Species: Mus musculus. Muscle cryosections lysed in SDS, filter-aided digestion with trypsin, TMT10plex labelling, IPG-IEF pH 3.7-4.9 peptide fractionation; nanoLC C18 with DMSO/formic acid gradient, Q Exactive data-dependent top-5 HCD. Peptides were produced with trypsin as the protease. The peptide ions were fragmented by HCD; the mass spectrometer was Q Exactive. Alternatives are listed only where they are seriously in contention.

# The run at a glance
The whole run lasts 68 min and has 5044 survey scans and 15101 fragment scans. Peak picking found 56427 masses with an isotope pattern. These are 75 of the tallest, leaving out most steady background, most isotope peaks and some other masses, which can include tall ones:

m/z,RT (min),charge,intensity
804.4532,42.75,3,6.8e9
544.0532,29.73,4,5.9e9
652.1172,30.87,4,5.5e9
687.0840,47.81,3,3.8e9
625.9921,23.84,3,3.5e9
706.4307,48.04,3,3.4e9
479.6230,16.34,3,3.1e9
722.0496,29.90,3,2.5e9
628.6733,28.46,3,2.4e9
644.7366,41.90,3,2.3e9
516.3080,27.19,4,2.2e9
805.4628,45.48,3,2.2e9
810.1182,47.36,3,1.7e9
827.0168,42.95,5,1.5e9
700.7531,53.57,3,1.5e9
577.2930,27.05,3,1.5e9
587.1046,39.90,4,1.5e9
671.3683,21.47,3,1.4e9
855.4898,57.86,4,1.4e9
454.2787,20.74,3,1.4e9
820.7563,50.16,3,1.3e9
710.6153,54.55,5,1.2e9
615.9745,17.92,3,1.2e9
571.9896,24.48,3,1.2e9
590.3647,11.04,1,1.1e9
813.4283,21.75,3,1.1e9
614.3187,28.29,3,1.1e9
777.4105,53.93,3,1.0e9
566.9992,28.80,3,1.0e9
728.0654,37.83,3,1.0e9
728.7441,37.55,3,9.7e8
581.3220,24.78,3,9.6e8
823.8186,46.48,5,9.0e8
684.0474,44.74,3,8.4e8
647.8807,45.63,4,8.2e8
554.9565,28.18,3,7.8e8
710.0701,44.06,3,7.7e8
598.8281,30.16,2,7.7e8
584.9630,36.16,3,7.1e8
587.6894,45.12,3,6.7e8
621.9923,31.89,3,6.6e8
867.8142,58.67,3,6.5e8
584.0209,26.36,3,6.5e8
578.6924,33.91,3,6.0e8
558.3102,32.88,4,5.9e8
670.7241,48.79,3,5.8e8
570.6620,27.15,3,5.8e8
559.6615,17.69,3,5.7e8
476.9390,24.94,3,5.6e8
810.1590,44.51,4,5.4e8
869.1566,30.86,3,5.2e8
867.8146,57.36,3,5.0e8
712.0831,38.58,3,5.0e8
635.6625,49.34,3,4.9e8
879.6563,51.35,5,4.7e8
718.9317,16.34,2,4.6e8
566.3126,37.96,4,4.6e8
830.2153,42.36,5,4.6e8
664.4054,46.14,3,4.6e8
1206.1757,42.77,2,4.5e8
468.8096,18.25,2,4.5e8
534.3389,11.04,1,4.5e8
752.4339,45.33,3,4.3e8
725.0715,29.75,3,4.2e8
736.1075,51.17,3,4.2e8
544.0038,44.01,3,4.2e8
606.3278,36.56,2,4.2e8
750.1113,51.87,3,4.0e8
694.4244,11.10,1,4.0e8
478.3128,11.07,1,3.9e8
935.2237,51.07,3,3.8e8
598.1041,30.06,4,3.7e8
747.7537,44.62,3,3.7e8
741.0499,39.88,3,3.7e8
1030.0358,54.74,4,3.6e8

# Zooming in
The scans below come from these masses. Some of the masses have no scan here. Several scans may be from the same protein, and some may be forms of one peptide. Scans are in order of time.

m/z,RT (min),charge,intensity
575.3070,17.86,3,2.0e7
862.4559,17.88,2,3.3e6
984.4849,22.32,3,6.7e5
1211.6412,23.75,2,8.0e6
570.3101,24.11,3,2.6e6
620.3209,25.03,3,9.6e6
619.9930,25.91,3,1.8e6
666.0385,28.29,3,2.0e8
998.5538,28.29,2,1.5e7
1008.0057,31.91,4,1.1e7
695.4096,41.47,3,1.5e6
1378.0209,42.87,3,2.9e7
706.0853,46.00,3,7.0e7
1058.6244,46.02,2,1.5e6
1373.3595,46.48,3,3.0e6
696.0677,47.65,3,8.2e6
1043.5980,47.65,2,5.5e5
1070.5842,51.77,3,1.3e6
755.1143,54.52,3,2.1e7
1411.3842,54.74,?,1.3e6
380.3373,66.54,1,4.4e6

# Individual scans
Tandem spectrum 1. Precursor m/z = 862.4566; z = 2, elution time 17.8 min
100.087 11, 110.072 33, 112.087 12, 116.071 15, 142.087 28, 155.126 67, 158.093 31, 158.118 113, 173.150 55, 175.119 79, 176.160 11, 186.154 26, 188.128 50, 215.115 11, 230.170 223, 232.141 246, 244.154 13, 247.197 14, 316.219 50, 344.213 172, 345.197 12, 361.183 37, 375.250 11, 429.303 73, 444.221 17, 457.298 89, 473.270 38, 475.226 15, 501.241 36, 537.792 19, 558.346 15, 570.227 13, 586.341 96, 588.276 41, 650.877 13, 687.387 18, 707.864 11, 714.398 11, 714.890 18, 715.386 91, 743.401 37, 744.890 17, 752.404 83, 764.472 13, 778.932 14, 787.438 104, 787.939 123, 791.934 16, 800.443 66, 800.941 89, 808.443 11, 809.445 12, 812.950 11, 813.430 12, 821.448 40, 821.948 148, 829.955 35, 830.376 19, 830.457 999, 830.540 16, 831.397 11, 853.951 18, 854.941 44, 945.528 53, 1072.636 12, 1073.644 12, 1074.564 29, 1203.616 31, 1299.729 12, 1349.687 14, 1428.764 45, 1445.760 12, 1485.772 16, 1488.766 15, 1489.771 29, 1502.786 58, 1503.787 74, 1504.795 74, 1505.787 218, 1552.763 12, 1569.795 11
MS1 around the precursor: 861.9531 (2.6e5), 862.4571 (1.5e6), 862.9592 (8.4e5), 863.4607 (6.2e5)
Fragment annotation: immonium R-NH3 = 112.087; y(1)-NH3 = 158.093; y(1) = 175.119; y(2)-NH3 = 215.115; intact tag = 230.170; y(2) = 232.141; a(1) = 316.219; b(1) = 344.213; y(3) = 361.183; a(2) = 429.303; y(4)-CH4SO = 444.221; b(2) = 457.298; y(5)-CH4SO = 501.241; a(3) = 558.346; b(3) = 586.341; y(6)-CH4SO = 588.276; a(4) = 687.387; b(4) = 715.386; p-CH4SO(2+) = 830.457; p-NH3(2+) = 853.951; y(7)-CH4SO = 945.528; b(5) = 1072.636; b(5) iso1 = 1073.644; y(9)-CH4SO = 1203.616; b(8)-CH4SO = 1299.729
Peptide matches:
1. [+229.1629]-NIEEK[+229.1629]SGM[+15.9949]EGR: very high, 99%
Source protein: Troponin I, fast skeletal muscle (Tnni2, P13412)

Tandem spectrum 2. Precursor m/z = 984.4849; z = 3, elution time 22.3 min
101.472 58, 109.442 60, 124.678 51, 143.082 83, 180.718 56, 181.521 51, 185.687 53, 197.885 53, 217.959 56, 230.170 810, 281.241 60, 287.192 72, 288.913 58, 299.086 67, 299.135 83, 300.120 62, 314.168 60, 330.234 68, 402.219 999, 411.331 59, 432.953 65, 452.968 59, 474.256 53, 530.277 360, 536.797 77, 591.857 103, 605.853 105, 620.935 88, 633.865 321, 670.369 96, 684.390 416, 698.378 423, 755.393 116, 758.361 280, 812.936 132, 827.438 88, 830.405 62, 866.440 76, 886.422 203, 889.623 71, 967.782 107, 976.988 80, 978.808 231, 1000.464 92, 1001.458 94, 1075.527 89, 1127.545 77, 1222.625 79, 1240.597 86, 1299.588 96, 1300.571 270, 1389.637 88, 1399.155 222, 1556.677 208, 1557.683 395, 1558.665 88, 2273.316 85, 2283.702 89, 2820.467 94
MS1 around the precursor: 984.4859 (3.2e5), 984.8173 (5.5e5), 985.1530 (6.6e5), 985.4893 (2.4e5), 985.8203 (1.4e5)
Fragment annotation: intact tag = 230.170; b(1) = 287.192; int. P[+15.9949]GQ = 299.135; int. GEP[+15.9949] = 300.120; b(2) = 402.219; b(4) = 530.277; b(10)(2+) = 633.865; b(7) = 755.393; y(7) = 758.361; y(9) = 886.422; p-NH3(3+) = 978.808; y(10) = 1000.464; y(21)(2+) = 1127.545; y(13) = 1299.588; y(16) = 1556.677
Peptide matches:
1. [+229.1629]-GDAGPAGPK[+229.1629]GEP[+15.9949]GSP[+15.9949]GENGAP[+15.9949]GQMGPR: very low, 20%
2. [+229.1629]-GDAGPAGPK[+229.1629]GEP[+15.9949]GSP[+15.9949]GENGAPGQM[+15.9949]GPR: very low, 15%
These differ only in where the modification sits.
Source protein: Collagen alpha-1(I) chain (Col1a1, P11087), if the peptide is right

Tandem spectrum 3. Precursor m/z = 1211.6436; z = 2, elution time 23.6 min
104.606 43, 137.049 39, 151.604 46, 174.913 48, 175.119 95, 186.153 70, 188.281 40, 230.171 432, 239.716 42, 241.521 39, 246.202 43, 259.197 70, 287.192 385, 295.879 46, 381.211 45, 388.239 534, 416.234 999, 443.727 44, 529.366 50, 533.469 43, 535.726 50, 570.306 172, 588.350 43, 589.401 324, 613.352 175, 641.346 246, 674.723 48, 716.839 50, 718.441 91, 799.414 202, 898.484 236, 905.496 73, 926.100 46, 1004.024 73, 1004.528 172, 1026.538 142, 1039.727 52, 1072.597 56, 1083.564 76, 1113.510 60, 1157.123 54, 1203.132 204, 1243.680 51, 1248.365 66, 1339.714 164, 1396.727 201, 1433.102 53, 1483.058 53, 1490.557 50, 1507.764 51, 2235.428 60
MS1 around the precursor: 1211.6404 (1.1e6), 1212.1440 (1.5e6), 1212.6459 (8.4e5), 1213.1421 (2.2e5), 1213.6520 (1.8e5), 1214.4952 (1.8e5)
Fragment annotation: y(1) = 175.119; intact tag = 230.171; a(1) = 259.197; b(1) = 287.192; a(2) = 388.239; b(2) = 416.234; b(4) = 570.306; y(3) = 589.401; a(5) = 613.352; b(5) = 641.346; y(4) = 718.441; b(7) = 799.414; b(8) = 898.484; y(19)(2+) = 1004.024; y(19)(2+) iso1 = 1004.528; b(9) = 1026.538; y(8) = 1072.597; b(10) = 1083.564; p-NH3(2+) = 1203.132; y(11) = 1339.714; y(12) = 1396.727; y(13)-NH3 = 1507.764
Peptide matches:
1. [+229.1629]-GEPGATGVQGPP[+15.9949]GPAGEEGK[+229.1629]R: moderate, 70%
Source protein: Collagen alpha-1(I) chain (Col1a1, P11087), if the peptide is right

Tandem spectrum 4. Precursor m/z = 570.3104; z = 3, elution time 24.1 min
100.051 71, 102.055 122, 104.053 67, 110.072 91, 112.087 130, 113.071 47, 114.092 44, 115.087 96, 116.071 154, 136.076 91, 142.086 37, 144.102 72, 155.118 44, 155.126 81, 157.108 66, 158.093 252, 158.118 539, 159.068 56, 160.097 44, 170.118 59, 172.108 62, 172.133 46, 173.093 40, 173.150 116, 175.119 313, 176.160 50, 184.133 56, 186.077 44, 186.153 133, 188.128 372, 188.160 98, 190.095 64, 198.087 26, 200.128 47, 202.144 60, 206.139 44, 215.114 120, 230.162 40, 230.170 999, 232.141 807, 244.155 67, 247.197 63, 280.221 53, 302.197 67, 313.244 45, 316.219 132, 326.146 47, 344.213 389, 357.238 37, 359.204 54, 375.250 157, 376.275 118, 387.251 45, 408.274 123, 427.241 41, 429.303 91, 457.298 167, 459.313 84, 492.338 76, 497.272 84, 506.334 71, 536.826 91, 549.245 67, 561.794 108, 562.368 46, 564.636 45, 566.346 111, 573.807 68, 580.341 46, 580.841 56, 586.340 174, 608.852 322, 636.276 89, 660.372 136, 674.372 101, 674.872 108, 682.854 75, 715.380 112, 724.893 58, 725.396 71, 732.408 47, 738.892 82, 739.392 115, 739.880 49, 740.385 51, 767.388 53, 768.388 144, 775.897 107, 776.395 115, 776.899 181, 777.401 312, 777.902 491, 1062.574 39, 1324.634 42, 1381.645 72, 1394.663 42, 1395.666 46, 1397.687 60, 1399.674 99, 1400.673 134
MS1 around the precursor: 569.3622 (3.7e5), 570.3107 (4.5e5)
Fragment annotation: immonium E = 102.055; immonium M = 104.053; immonium R-NH3 = 112.087; y(1)-H2O = 157.108; y(1)-NH3 = 158.093; y(1) = 175.119; y(2)-NH3 = 215.114; intact tag = 230.170; y(2) = 232.141; a(1) = 316.219; b(1) = 344.213; a(2) = 429.303; b(2) = 457.298; y(7)(2+) = 497.272; b(5)(2+) = 536.826; y(5) = 549.245; y(8)(2+) = 561.794; b(6)(2+) = 580.341; b(6)(2+) iso1 = 580.841; b(3) = 586.340; b(7)(2+) = 608.852; y(6) = 636.276; b(8)(2+) = 674.372; b(8)(2+) iso1 = 674.872; y(10)(2+) = 682.854; b(4) = 715.380; b(9)(2+) = 738.892; b(9)(2+) iso1 = 739.392
Peptide matches:
1. [+229.1629]-NIEEK[+229.1629]SGMEGR selected as M+1: very high, 99%
Source protein: Troponin I, fast skeletal muscle (Tnni2, P13412)

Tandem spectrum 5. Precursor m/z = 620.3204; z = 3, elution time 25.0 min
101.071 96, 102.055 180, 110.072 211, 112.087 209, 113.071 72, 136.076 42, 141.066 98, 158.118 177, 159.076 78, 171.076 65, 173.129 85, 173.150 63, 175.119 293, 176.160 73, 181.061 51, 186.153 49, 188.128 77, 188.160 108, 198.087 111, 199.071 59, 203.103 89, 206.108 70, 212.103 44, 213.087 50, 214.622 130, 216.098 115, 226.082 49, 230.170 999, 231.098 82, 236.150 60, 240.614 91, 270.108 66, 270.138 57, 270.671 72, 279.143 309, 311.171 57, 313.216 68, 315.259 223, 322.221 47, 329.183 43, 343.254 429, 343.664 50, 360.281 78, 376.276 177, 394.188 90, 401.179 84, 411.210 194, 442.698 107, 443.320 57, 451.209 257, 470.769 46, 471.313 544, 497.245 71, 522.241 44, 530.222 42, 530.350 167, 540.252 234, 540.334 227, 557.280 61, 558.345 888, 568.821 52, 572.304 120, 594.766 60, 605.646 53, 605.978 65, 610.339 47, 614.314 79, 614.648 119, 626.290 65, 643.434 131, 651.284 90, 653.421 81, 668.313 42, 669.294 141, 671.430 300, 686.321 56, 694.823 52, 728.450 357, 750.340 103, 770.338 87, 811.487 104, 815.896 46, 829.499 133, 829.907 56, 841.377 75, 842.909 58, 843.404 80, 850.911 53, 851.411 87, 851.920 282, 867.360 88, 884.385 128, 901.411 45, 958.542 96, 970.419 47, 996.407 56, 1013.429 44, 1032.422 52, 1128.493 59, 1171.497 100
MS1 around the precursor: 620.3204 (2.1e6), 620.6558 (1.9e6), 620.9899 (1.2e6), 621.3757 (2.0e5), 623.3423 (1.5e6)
Fragment annotation: immonium Q = 101.071; immonium E = 102.055; immonium R-NH3 = 112.087; int. GT-H2O = 141.066; int. GT = 159.076; y(1) = 175.119; int. QS-H2O = 198.087; int. TE-CO = 203.103; y(3)-NH3(2+) = 206.108; int. TE-H2O = 213.087; y(3)(2+) = 214.622; int. QS = 216.098; intact tag = 230.170; int. TE = 231.098; y(4)-H2O(2+) = 270.138; y(4)(2+) = 279.143; int. QSI-H2O = 311.171; a(1) = 315.259; int. QSI = 329.183; b(1) = 343.254; y(5)(2+) = 343.664; y(6)(2+) = 394.188; y(3)-NH3 = 411.210; y(7)-NH3(2+) = 442.698; a(2) = 443.320; y(7)(2+) = 451.209; b(2) = 471.313; a(3) = 530.350; y(4)-NH3 = 540.252; b(3)-H2O = 540.334; y(4) = 557.280; b(3) = 558.345; y(10)(2+) = 594.766; p-H2O(3+) = 614.314; p-NH3(3+) = 614.648; a(4) = 643.434; b(4)-H2O = 653.421; y(5)-H2O = 668.313; y(5)-NH3 = 669.294; b(4) = 671.430; y(5) = 686.321; y(12)(2+) = 694.823; b(5) = 728.450; y(13)-NH3(2+) = 750.340; y(6)-NH3 = 770.338; b(6)-H2O = 811.487; b(6) = 829.499; y(7)-NH3 = 884.385; y(7) = 901.411; b(7) = 958.542; y(8)-NH3 = 1013.429; y(10)-NH3 = 1171.497
Peptide matches:
1. [+229.1629]-LQSIGTENTEEN[-17.0265]RR: moderate, 75%
Source protein: Fructose-bisphosphate aldolase A (Aldoa, P05064), if the peptide is right

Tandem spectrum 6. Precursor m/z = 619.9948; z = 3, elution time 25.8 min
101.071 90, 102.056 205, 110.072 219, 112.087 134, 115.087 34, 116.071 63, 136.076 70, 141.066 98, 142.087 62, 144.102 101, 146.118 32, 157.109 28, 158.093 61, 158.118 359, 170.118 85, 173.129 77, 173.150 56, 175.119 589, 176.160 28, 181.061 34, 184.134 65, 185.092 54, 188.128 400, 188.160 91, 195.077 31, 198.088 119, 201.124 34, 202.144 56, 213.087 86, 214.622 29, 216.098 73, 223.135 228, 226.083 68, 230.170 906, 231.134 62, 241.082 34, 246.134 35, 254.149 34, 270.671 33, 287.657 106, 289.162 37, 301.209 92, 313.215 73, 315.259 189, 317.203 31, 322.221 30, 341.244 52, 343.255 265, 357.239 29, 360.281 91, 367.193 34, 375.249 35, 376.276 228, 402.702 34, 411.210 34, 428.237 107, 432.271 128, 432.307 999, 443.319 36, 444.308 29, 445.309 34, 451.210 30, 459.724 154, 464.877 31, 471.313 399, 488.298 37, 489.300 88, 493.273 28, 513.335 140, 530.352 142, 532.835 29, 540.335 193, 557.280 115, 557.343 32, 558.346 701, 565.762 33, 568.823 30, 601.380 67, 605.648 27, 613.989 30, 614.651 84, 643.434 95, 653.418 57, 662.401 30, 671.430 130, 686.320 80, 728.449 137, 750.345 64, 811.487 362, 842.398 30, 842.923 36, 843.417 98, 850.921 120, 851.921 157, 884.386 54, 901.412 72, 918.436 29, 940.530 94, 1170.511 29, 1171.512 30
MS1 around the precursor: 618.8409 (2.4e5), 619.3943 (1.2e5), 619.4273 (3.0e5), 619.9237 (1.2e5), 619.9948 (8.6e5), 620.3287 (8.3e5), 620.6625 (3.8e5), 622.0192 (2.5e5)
Fragment annotation: immonium Q = 101.071; immonium E = 102.056; immonium R-NH3 = 112.087; y(1)-H2O = 157.109; y(1)-NH3 = 158.093; y(1) = 175.119; y(3)-NH3(2+) = 214.622; y(3)(2+) = 223.135; intact tag = 230.170; y(4)(2+) = 287.657; a(1) = 315.259; b(1) = 343.255; y(6)(2+) = 402.702; y(3)-NH3 = 428.237; a(2) = 443.319; y(7)-NH3(2+) = 451.210; y(7)(2+) = 459.724; b(2) = 471.313; a(3) = 530.352; b(3)-H2O = 540.335; y(4)-NH3 = 557.280; b(3) = 558.346; y(9)(2+) = 565.762; p-H2O(3+) = 613.989; a(4) = 643.434; b(4)-H2O = 653.418; b(4) = 671.430; y(5)-NH3 = 686.320; b(5) = 728.449; b(6)-H2O = 811.487; y(7)-NH3 = 901.412; y(7) = 918.436; b(7) = 940.530; y(10)-NH3 = 1170.511; y(10)-NH3 iso1 = 1171.512
Peptide matches:
1. [+229.1629]-LQSIGTE[-18.0106]NTEENRR: low, 50%
2. [+229.1629]-LQSIGT[-18.0106]ENTEENRR: low, 40%
These differ only in where the modification sits.
Source protein: Fructose-bisphosphate aldolase A (Aldoa, P05064)

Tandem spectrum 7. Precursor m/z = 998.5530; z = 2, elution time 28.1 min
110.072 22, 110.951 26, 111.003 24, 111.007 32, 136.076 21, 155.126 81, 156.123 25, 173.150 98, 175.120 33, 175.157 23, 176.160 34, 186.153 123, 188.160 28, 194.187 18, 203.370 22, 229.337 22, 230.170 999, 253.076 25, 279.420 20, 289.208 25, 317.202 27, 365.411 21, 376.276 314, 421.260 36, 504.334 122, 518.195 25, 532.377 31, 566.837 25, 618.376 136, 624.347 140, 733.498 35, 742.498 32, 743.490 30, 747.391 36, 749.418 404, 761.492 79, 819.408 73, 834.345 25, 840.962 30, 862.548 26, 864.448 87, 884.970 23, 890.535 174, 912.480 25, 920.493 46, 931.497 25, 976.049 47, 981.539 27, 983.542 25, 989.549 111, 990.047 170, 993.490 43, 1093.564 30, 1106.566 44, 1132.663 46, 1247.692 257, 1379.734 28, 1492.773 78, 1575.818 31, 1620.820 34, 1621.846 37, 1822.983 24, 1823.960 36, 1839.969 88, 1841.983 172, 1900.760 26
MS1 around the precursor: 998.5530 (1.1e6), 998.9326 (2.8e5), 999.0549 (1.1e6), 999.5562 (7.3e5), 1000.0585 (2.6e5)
Fragment annotation: intact tag = 230.170; a(1) = 289.208; b(1) = 317.202; y(1) = 376.276; y(2) = 504.334; b(6)(2+) = 566.837; y(3) = 618.376; b(7)(2+) = 624.347; a(3) = 733.498; y(4) = 749.418; b(3) = 761.492; y(5) = 864.448; b(4) = 890.535; p-H2O(2+) = 989.549; p-NH3(2+) = 990.047; y(6) = 993.490; y(7) = 1106.566; b(6) = 1132.663; b(7) = 1247.692; b(9) = 1492.773; b(10) = 1620.820
Peptide matches:
1. [+229.1629]-SSK[+229.1629]ELEDMNQK[+229.1629]: very high, 99%
Source protein: Troponin I, fast skeletal muscle (Tnni2, P13412)

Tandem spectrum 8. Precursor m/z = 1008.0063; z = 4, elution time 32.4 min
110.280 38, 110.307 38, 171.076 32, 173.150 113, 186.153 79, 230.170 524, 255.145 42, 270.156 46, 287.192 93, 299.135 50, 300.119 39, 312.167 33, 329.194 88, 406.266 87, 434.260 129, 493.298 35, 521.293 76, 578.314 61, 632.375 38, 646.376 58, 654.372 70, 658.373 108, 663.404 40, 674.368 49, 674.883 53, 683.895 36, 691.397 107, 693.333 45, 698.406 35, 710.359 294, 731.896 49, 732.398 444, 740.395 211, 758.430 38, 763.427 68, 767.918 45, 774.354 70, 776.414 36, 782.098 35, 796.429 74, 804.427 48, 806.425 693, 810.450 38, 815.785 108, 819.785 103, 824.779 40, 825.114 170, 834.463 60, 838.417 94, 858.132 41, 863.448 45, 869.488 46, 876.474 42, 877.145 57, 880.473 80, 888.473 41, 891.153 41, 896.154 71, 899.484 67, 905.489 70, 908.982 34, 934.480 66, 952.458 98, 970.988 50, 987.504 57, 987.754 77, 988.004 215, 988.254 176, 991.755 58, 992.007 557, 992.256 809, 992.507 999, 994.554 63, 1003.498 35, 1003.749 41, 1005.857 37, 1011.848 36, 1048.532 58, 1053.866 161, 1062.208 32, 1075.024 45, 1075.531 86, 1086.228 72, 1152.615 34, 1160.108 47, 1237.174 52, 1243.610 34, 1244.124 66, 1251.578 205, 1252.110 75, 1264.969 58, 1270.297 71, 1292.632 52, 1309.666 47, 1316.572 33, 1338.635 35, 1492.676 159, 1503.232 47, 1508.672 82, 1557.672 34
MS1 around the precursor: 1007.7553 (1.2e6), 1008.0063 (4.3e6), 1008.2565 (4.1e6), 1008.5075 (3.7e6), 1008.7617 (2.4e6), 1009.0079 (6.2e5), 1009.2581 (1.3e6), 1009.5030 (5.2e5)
Fragment annotation: intact tag = 230.170; y(2)-NH3 = 255.145; b(1) = 287.192; int. P[+15.9949]GQ = 299.135; int. GEP[+15.9949] = 300.119; y(3)-NH3 = 312.167; y(3) = 329.194; a(2) = 406.266; b(2) = 434.260; a(3) = 493.298; b(3) = 521.293; b(4) = 578.314; b(9)(2+) = 646.376; a(5) = 663.404; b(10)(2+) = 674.883; b(5) = 691.397; y(7)-CH4SO = 710.359; b(11)(2+) = 732.398; b(12)(2+) = 767.918; y(7) = 774.354; b(13)(2+) = 796.429; b(6) = 806.425; b(20)(3+) = 819.785; y(9)-CH4SO = 838.417; b(7) = 863.448; b(22)(3+) = 876.474; b(15)(2+) = 880.473; b(23)(3+) = 905.489; b(16)(2+) = 908.982; b(8) = 934.480; y(10)-CH4SO = 952.458; p-CH4SO(4+) = 992.007; p-CH4SO(4+) iso1 = 992.256; p-CH4SO(4+) iso2 = 992.507; p-H2O(4+) = 1003.498; p-NH3(4+) = 1003.749; b(28)(3+) = 1062.208; y(13)-CH4SO = 1251.578; y(16)-CH4SO = 1508.672
Peptide matches:
1. [+229.1629]-GFSGLDGAK[+229.1629]GDAGPAGPK[+229.1629]GEP[+15.9949]GSP[+15.9949]GENGAP[+15.9949]GQM[+15.9949]GPR: low, 40%
2. [+229.1629]-GFSGLDGAK[+229.1629]GDAGPAGP[+15.9949]K[+229.1629]GEPGSP[+15.9949]GENGAP[+15.9949]GQM[+15.9949]GPR: very low, 10%
3. [+229.1629]-GFSGLDGAK[+229.1629]GDAGPAGP[+15.9949]K[+229.1629]GEP[+15.9949]GSPGENGAP[+15.9949]GQM[+15.9949]GPR: very low, 10%
These differ only in where the modification sits.
Source protein: Collagen alpha-1(I) chain (Col1a1, P11087), if the peptide is right

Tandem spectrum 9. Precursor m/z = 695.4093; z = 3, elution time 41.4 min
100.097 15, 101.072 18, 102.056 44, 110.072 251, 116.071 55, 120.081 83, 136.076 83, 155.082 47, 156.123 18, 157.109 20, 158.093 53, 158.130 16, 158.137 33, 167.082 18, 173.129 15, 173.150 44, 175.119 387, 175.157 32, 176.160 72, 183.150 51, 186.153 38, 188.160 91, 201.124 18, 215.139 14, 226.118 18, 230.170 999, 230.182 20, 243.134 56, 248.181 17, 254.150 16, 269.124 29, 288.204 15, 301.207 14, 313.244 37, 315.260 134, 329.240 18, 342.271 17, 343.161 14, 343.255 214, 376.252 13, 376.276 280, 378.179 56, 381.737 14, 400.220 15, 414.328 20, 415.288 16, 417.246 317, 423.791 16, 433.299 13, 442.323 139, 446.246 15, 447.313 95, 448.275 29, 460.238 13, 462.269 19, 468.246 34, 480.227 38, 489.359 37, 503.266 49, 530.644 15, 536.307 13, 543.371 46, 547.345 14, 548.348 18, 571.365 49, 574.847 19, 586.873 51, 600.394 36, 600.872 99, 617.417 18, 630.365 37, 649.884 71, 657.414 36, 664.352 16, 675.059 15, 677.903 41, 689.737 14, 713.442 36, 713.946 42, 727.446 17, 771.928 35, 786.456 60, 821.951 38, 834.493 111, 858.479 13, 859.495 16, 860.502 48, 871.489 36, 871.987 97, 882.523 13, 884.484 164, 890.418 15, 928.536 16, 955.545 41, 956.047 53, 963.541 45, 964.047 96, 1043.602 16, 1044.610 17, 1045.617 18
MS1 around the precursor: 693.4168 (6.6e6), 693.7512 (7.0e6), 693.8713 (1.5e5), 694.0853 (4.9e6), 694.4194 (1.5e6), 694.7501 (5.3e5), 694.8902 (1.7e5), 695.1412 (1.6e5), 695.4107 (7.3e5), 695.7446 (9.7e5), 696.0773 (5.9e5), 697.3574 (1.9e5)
Fragment annotation: immonium E = 102.056; y(1)-H2O = 157.109; y(1)-NH3 = 158.093; y(1) = 175.119; intact tag = 230.170; int. PGV = 254.150; a(1) = 315.260; b(1) = 343.255; y(3)-NH3 = 400.220; a(2) = 414.328; y(3) = 417.246; b(2) = 442.323; int. PGVVD = 468.246; b(3) = 543.371; b(4) = 600.394; b(8)(2+) = 600.872; y(10)(2+) = 649.884; b(5) = 657.414; b(10)(2+) = 677.903; p-NH3(3+) = 689.737; b(11)(2+) = 727.446; b(6) = 786.456; y(14)(2+) = 821.951; b(13)(2+) = 834.493; y(15)(2+) = 871.489; b(14)-NH3(2+) = 882.523; y(8) = 884.484
Peptide matches:
1. [+229.1629]-IVTGGEGK[+229.1629]PGVVDLER: very high, 99%
Source protein: Transport and Golgi organization protein 1 homolog (Mia3, Q8BI84)

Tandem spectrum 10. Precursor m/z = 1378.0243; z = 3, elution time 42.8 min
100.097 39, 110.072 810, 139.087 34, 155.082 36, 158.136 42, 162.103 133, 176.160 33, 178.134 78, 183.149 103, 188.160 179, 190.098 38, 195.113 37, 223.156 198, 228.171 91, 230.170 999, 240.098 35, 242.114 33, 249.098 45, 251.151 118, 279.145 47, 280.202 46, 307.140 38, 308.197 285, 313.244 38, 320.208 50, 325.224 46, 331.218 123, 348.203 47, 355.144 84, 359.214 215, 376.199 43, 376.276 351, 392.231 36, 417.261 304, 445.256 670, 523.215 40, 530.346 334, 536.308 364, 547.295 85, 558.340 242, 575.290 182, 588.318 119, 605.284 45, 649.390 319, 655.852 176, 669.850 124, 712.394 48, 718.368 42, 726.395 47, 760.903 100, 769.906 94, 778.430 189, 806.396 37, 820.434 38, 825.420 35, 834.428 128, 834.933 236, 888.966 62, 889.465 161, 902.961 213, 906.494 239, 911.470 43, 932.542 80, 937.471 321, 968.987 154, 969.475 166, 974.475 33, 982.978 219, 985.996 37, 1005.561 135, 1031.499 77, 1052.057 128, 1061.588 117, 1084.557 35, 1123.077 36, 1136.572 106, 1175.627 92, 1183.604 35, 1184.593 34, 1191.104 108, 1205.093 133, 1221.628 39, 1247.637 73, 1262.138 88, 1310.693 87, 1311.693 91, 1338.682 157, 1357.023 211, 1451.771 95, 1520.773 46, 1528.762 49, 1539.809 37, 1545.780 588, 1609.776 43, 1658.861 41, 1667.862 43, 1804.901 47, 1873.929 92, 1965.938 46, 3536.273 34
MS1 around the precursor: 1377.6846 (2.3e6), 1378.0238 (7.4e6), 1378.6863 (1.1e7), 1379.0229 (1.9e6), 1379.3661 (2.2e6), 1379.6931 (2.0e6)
Fragment annotation: immonium H = 110.072; int. PP = 195.113; int. LH-CO = 223.156; intact tag = 230.170; int. LH = 251.151; int. PPL = 308.197; a(1) = 331.218; int. PLH = 348.203; int. C[+57.0215]PP = 355.144; b(1) = 359.214; y(1) = 376.276; int. PPLH = 445.256; y(2) = 536.308; a(3) = 547.295; int. PPLHI = 558.340; b(3) = 575.290; b(6)(2+) = 588.318; y(3) = 649.390; b(7)(2+) = 669.850; b(8)(2+) = 726.395; b(9)-H2O(2+) = 760.903; b(9)(2+) = 769.906; y(4) = 778.430; b(10)-H2O(2+) = 825.420; b(10)(2+) = 834.428; b(10)(2+) iso1 = 834.933; y(5)-NH3 = 889.465; b(11)(2+) = 902.961; y(5) = 906.494; b(4) = 932.542; b(12)-NH3(2+) = 974.475; b(12)(2+) = 982.978; y(6) = 1005.561; b(13)(2+) = 1031.499; b(5) = 1061.588; b(15)(2+) = 1136.572; b(6) = 1175.627; b(16)(2+) = 1205.093; y(8) = 1221.628; a(7) = 1310.693; a(7) iso1 = 1311.693; b(7) = 1338.682; b(8) = 1451.771; b(9)-H2O = 1520.773; y(12) = 1609.776; b(10) = 1667.862; b(11) = 1804.901
Peptide matches:
1. [+229.1629]-ESEK[+229.1629]ENYLSEHC[+57.0215]PPLHIP[+15.9949]GSMSEVQELC[+57.0215]K[+229.1629] selected as M+1: moderate, 65%
2. [+229.1629]-ESEK[+229.1629]ENYLSEHC[+57.0215]PPLHIPGSM[+15.9949]SEVQELC[+57.0215]K[+229.1629] selected as M+1: very low, 35%
These differ only in where the modification sits.
Source protein: Troponin I, fast skeletal muscle (Tnni2, P13412)

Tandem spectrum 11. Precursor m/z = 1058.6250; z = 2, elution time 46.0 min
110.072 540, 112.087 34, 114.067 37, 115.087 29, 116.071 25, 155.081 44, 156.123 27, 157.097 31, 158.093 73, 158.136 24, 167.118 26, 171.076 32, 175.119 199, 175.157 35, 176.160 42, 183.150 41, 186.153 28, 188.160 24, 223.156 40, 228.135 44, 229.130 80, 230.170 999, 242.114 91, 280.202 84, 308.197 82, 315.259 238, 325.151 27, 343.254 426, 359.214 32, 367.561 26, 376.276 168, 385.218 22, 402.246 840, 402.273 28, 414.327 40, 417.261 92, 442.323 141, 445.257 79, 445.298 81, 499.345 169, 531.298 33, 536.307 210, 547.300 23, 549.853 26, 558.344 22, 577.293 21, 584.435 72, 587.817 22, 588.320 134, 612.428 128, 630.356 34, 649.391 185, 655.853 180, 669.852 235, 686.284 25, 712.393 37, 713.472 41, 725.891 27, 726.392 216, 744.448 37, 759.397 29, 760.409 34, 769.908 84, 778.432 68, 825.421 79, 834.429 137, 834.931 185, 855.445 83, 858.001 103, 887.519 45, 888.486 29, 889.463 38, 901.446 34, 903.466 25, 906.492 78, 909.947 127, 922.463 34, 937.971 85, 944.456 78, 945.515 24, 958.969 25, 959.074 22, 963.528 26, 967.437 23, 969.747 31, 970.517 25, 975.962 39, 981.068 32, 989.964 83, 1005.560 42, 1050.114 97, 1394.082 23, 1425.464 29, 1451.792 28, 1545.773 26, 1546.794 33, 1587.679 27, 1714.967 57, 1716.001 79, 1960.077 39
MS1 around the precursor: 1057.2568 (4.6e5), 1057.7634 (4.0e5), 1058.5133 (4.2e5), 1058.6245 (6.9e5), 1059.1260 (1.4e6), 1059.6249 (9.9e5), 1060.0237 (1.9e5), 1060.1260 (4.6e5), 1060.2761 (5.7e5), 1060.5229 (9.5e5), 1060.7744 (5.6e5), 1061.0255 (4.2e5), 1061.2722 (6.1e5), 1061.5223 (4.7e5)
Fragment annotation: immonium R-NH3 = 112.087; y(1)-NH3 = 158.093; y(1) = 175.119; int. GVA = 228.135; y(2)-NH3 = 229.130; intact tag = 230.170; a(1) = 315.259; b(1) = 343.254; y(4)-NH3 = 385.218; y(4) = 402.246; a(2) = 414.327; b(2) = 442.323; b(3) = 499.345; a(4) = 584.435; b(4) = 612.428; y(6) = 630.356; b(5) = 713.472; y(7) = 759.397; b(12)(2+) = 858.001; p-NH3(2+) = 1050.114
Peptide matches:
1. [+229.1629]-LVGLTGTK[+229.1629]EEIDGVAR: very high, 99%
Source protein: Protein SCO1 homolog, mitochondrial (Sco1, Q5SUC9)

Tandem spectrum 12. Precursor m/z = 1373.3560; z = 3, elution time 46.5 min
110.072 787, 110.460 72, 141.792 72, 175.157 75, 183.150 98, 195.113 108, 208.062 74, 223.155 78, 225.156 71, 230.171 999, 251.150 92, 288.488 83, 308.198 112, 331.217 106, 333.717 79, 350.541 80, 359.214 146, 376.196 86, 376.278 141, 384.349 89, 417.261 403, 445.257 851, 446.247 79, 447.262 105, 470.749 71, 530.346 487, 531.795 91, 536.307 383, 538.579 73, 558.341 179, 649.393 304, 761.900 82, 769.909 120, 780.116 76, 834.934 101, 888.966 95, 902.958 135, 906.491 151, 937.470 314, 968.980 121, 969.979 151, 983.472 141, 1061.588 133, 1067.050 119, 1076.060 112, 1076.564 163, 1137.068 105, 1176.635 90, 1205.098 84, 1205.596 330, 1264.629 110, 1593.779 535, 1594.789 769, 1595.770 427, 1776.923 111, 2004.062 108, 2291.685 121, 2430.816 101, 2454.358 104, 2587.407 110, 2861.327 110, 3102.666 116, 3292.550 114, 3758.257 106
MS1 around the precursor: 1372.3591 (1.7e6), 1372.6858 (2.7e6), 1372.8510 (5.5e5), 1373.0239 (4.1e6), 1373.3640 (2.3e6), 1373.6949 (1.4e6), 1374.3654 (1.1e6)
Fragment annotation: immonium H = 110.072; intact tag = 230.171; int. PPL = 308.198; a(1) = 331.217; b(1) = 359.214; y(1) = 376.278; int. PPLH = 445.257; b(2) = 446.247; y(2) = 536.307; int. PPLHI = 558.341; y(3) = 649.393; b(9)-NH3(2+) = 761.900; b(10)(2+) = 834.934; y(5) = 906.491; b(12)(2+) = 983.472; b(5) = 1061.588; y(17)-H2O(2+) = 1067.050; y(17)(2+) = 1076.060; y(17)(2+) iso1 = 1076.564; b(15)(2+) = 1137.068; b(6) = 1176.635; b(16)(2+) = 1205.596; y(12) = 1593.779; y(12) iso1 = 1594.789
Peptide matches:
1. [+229.1629]-ESEK[+229.1629]EN[+0.9840]YLSEHC[+57.0215]PPLHIPGSMSEVQELC[+57.0215]K[+229.1629] selected as M+2: low, 55%
2. [+229.1629]-ESEK[+229.1629]ENYLSEHC[+57.0215]PPLHIPGSMSEVQELC[+57.0215]K[+229.1629] selected as M+3: very low, 30%
Either deamidation, or the instrument picked a heavier isotope.
Source protein: Troponin I, fast skeletal muscle (Tnni2, P13412)

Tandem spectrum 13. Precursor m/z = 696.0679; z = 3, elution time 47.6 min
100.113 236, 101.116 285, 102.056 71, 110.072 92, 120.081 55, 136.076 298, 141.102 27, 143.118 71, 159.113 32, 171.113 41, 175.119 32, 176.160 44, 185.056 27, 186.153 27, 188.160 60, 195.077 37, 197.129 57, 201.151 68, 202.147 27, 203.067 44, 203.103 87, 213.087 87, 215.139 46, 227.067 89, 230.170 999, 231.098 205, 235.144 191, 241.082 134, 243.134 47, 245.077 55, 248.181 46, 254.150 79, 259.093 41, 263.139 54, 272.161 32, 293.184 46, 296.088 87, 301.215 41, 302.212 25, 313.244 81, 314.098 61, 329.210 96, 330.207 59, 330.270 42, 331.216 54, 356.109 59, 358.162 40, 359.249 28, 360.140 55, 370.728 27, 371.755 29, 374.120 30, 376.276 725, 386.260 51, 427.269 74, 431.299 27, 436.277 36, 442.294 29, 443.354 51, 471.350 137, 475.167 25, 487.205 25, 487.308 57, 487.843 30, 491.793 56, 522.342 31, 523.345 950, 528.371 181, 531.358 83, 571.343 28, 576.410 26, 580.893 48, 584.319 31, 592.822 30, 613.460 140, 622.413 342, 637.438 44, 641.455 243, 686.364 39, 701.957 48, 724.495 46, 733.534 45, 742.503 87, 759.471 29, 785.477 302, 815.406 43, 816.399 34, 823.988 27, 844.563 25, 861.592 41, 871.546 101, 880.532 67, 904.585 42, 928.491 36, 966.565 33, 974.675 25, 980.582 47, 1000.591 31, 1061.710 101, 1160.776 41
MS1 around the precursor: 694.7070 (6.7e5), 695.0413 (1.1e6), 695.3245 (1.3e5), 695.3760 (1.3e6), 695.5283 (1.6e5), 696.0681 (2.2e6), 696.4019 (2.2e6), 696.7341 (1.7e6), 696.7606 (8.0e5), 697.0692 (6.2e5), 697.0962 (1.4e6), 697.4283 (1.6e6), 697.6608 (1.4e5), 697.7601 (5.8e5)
Fragment annotation: immonium E = 102.056; immonium F = 120.081; immonium Y = 136.076; int. LG-CO = 143.118; int. LG = 171.113; int. DS-H2O = 185.056; int. LT-H2O = 197.129; int. DS = 203.067; int. TE-CO = 203.103; int. TE-H2O = 213.087; int. LT = 215.139; int. ED-H2O = 227.067; intact tag = 230.170; int. TE = 231.098; int. VY-CO = 235.144; int. EE-H2O = 241.082; int. ED = 245.077; int. GLT-H2O = 254.150; int. EE = 259.093; int. VY = 263.139; int. GLT = 272.161; a(1) = 330.270; int. EED-H2O = 356.109; y(1)-NH3 = 359.249; int. TEE = 360.140; b(5)(2+) = 371.755; int. EED = 374.120; y(1) = 376.276; b(6)-H2O(2+) = 427.269; b(6)(2+) = 436.277; a(2) = 443.354; b(2) = 471.350; int. TEED = 475.167; b(7)-H2O(2+) = 491.793; y(2) = 523.345; b(3) = 528.371; b(9)-H2O(2+) = 592.822; a(4) = 613.460; y(3) = 622.413; b(4) = 641.455; b(5)-H2O = 724.495; b(5) = 742.503; y(4) = 785.477; b(6) = 871.546; b(7) = 1000.591
Peptide matches:
1. K[+229.1629]LGLTEEDSVYVFK[+229.1629]: high, 95%
Source protein: Calsequestrin-1 (Casq1, O09165)

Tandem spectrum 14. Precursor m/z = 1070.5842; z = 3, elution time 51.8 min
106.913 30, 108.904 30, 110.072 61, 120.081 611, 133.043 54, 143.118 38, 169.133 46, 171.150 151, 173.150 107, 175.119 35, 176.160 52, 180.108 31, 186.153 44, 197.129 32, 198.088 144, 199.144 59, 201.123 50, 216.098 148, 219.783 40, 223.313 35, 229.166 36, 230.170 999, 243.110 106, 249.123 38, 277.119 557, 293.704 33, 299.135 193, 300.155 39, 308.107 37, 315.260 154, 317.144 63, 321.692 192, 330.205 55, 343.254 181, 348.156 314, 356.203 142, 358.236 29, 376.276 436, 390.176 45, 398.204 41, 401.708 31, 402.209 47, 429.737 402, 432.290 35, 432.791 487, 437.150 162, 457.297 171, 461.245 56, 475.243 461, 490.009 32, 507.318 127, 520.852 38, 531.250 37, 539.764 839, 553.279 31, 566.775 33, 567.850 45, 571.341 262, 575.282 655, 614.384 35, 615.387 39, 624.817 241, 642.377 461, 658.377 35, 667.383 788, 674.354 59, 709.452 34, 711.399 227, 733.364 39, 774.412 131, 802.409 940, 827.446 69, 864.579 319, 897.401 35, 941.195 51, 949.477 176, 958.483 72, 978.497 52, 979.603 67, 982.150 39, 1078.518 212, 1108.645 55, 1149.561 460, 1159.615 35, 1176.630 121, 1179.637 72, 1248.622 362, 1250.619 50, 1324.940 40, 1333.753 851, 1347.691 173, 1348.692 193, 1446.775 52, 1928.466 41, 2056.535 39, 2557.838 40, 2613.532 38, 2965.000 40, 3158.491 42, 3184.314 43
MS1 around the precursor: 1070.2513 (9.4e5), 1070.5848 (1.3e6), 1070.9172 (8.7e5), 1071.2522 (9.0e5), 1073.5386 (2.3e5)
Fragment annotation: immonium F = 120.081; immonium C(cam) = 133.043; int. VV-CO = 171.150; int. TN-H2O = 198.088; int. VV = 199.144; int. VT = 201.123; int. TN = 216.098; intact tag = 230.170; int. FE-CO = 249.123; int. FE = 277.119; int. TNT-H2O = 299.135; int. EAV = 300.155; int. C[+57.0215]F = 308.107; a(1) = 315.260; int. TNT = 317.144; b(1) = 343.254; int. FEA = 348.156; y(1) = 376.276; y(3)(2+) = 432.791; int. C[+57.0215]FE = 437.150; b(2) = 457.297; y(2) = 507.318; b(3) = 571.341; a(4) = 614.384; a(4) iso1 = 615.387; b(4) = 642.377; y(7)-H2O(2+) = 658.377; y(7)(2+) = 667.383; a(5) = 774.412; b(5) = 802.409; int. PQEDK[+229.1629] = 827.446; y(3) = 864.579; b(6) = 949.477; int. PQEDK[+229.1629]M = 958.483; y(4) = 979.603; b(7) = 1078.518; y(5) = 1108.645; b(8) = 1149.561; b(9) = 1248.622; y(7) = 1333.753; b(10) = 1347.691; b(10) iso1 = 1348.692; b(11) = 1446.775
Peptide matches:
1. [+229.1629]-INNAC[+57.0215]FEAVVVTNTIPQEDK[+229.1629]MK[+229.1629] selected as M+1: very high, 98%
Source protein: Ribose-phosphate pyrophosphokinase 1 (Prps1, Q9D7G0)

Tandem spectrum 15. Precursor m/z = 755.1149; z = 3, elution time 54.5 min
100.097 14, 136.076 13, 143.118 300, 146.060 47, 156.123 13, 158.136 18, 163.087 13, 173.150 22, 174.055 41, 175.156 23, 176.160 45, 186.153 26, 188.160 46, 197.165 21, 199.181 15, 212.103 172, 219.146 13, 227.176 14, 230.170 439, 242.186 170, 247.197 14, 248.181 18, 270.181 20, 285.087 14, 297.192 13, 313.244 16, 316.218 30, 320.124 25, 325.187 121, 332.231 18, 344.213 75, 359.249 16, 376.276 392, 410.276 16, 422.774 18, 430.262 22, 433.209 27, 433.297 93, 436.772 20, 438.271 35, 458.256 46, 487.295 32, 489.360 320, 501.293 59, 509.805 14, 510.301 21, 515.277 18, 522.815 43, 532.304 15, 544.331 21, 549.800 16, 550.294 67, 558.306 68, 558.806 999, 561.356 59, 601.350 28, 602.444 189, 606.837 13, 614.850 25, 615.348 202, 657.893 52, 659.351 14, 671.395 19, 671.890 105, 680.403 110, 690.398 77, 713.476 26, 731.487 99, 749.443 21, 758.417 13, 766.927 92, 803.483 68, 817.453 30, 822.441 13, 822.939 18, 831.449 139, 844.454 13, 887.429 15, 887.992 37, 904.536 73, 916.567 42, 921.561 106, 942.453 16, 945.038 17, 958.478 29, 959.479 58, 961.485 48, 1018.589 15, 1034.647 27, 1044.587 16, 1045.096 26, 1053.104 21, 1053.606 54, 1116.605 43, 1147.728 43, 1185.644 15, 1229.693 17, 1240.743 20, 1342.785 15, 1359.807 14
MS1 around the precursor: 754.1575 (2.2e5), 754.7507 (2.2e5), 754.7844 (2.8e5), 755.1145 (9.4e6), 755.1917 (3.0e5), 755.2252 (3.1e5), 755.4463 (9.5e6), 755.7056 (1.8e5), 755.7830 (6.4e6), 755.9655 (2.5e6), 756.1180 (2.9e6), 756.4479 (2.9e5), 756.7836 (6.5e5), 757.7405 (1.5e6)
Fragment annotation: int. LI-CO = 199.181; int. LI = 227.176; intact tag = 230.170; a(1) = 316.218; int. W[+3.9949]E = 320.124; b(1) = 344.213; y(1)-NH3 = 359.249; y(1) = 376.276; a(2) = 430.262; int. IW[+3.9949]E = 433.209; b(4)(2+) = 436.772; b(2) = 458.256; y(2) = 489.360; b(5)(2+) = 501.293; b(3) = 515.277; int. GK[+229.1629]E = 544.331; b(6)-H2O(2+) = 549.800; b(6)-NH3(2+) = 550.294; b(6)(2+) = 558.806; y(3) = 602.444; b(7)-NH3(2+) = 606.837; b(7)(2+) = 615.348; b(8)(2+) = 671.890; y(4)-H2O = 713.476; y(4) = 731.487; p-NH3(3+) = 749.443; b(9)-NH3(2+) = 758.417; b(9)(2+) = 766.927; b(10)-H2O(2+) = 822.441; b(10)-NH3(2+) = 822.939; b(10)(2+) = 831.449; b(11)(2+) = 887.992; y(5)-NH3 = 904.536; y(5) = 921.561; y(6) = 1034.647; b(6) = 1116.605; y(7) = 1147.728; b(7) = 1229.693; b(8) = 1342.785
Peptide matches:
1. [+229.1629]-NNGK[+229.1629]EDLIW[+3.9949]EILK[+229.1629]: high, 90%
Source protein: Serotransferrin (Tf, Q921I1)

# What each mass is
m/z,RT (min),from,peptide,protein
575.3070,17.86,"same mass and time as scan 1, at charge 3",[+229.1629]-NIEEK[+229.1629]SGM[+15.9949]EGR,Tnni2
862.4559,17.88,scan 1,[+229.1629]-NIEEK[+229.1629]SGM[+15.9949]EGR,Tnni2
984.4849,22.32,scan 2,[+229.1629]-GDAGPAGPK[+229.1629]GEP[+15.9949]GSP[+15.9949]GENGAP[+15.9949]GQMGPR (only a guess),"Col1a1, if the peptide is right"
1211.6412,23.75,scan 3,[+229.1629]-GEPGATGVQGPP[+15.9949]GPAGEEGK[+229.1629]R (uncertain),"Col1a1, if the peptide is right"
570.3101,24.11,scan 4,[+229.1629]-NIEEK[+229.1629]SGMEGR selected as M+1,Tnni2
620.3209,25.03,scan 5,[+229.1629]-LQSIGTENTEEN[-17.0265]RR (uncertain),"Aldoa, if the peptide is right"
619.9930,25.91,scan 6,[+229.1629]-LQSIGTE[-18.0106]NTEENRR (site uncertain),Aldoa
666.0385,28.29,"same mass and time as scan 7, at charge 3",[+229.1629]-SSK[+229.1629]ELEDMNQK[+229.1629],Tnni2
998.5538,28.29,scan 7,[+229.1629]-SSK[+229.1629]ELEDMNQK[+229.1629],Tnni2
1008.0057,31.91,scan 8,[+229.1629]-GFSGLDGAK[+229.1629]GDAGPAGPK[+229.1629]GEP[+15.9949]GSP[+15.9949]GENGAP[+15.9949]GQM[+15.9949]GPR (only a guess),"Col1a1, if the peptide is right"
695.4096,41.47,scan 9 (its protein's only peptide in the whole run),[+229.1629]-IVTGGEGK[+229.1629]PGVVDLER,Mia3 (rests on one peptide)
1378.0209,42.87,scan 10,[+229.1629]-ESEK[+229.1629]ENYLSEHC[+57.0215]PPLHIP[+15.9949]GSMSEVQELC[+57.0215]K[+229.1629] selected as M+1 (site uncertain),Tnni2
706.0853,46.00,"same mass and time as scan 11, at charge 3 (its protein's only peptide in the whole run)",[+229.1629]-LVGLTGTK[+229.1629]EEIDGVAR,Sco1 (rests on one peptide)
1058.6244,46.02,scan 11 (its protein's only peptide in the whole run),[+229.1629]-LVGLTGTK[+229.1629]EEIDGVAR,Sco1 (rests on one peptide)
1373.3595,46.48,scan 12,[+229.1629]-ESEK[+229.1629]EN[+0.9840]YLSEHC[+57.0215]PPLHIPGSMSEVQELC[+57.0215]K[+229.1629] selected as M+2 (uncertain),Tnni2
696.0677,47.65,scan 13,K[+229.1629]LGLTEEDSVYVFK[+229.1629],Casq1
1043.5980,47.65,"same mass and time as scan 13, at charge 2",K[+229.1629]LGLTEEDSVYVFK[+229.1629],Casq1
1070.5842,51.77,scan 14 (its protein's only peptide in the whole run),[+229.1629]-INNAC[+57.0215]FEAVVVTNTIPQEDK[+229.1629]MK[+229.1629] selected as M+1,Prps1 (rests on one peptide)
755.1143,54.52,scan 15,[+229.1629]-NNGK[+229.1629]EDLIW[+3.9949]EILK[+229.1629],Tf
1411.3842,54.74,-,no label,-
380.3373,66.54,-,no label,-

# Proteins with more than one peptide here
- Scans 1, 4, 7, 10 and 12: 3 peptides of Troponin I, fast skeletal muscle (Tnni2, P13412). These scans cover residues 38-66, 89-99 and 164-174 of its 182 residues.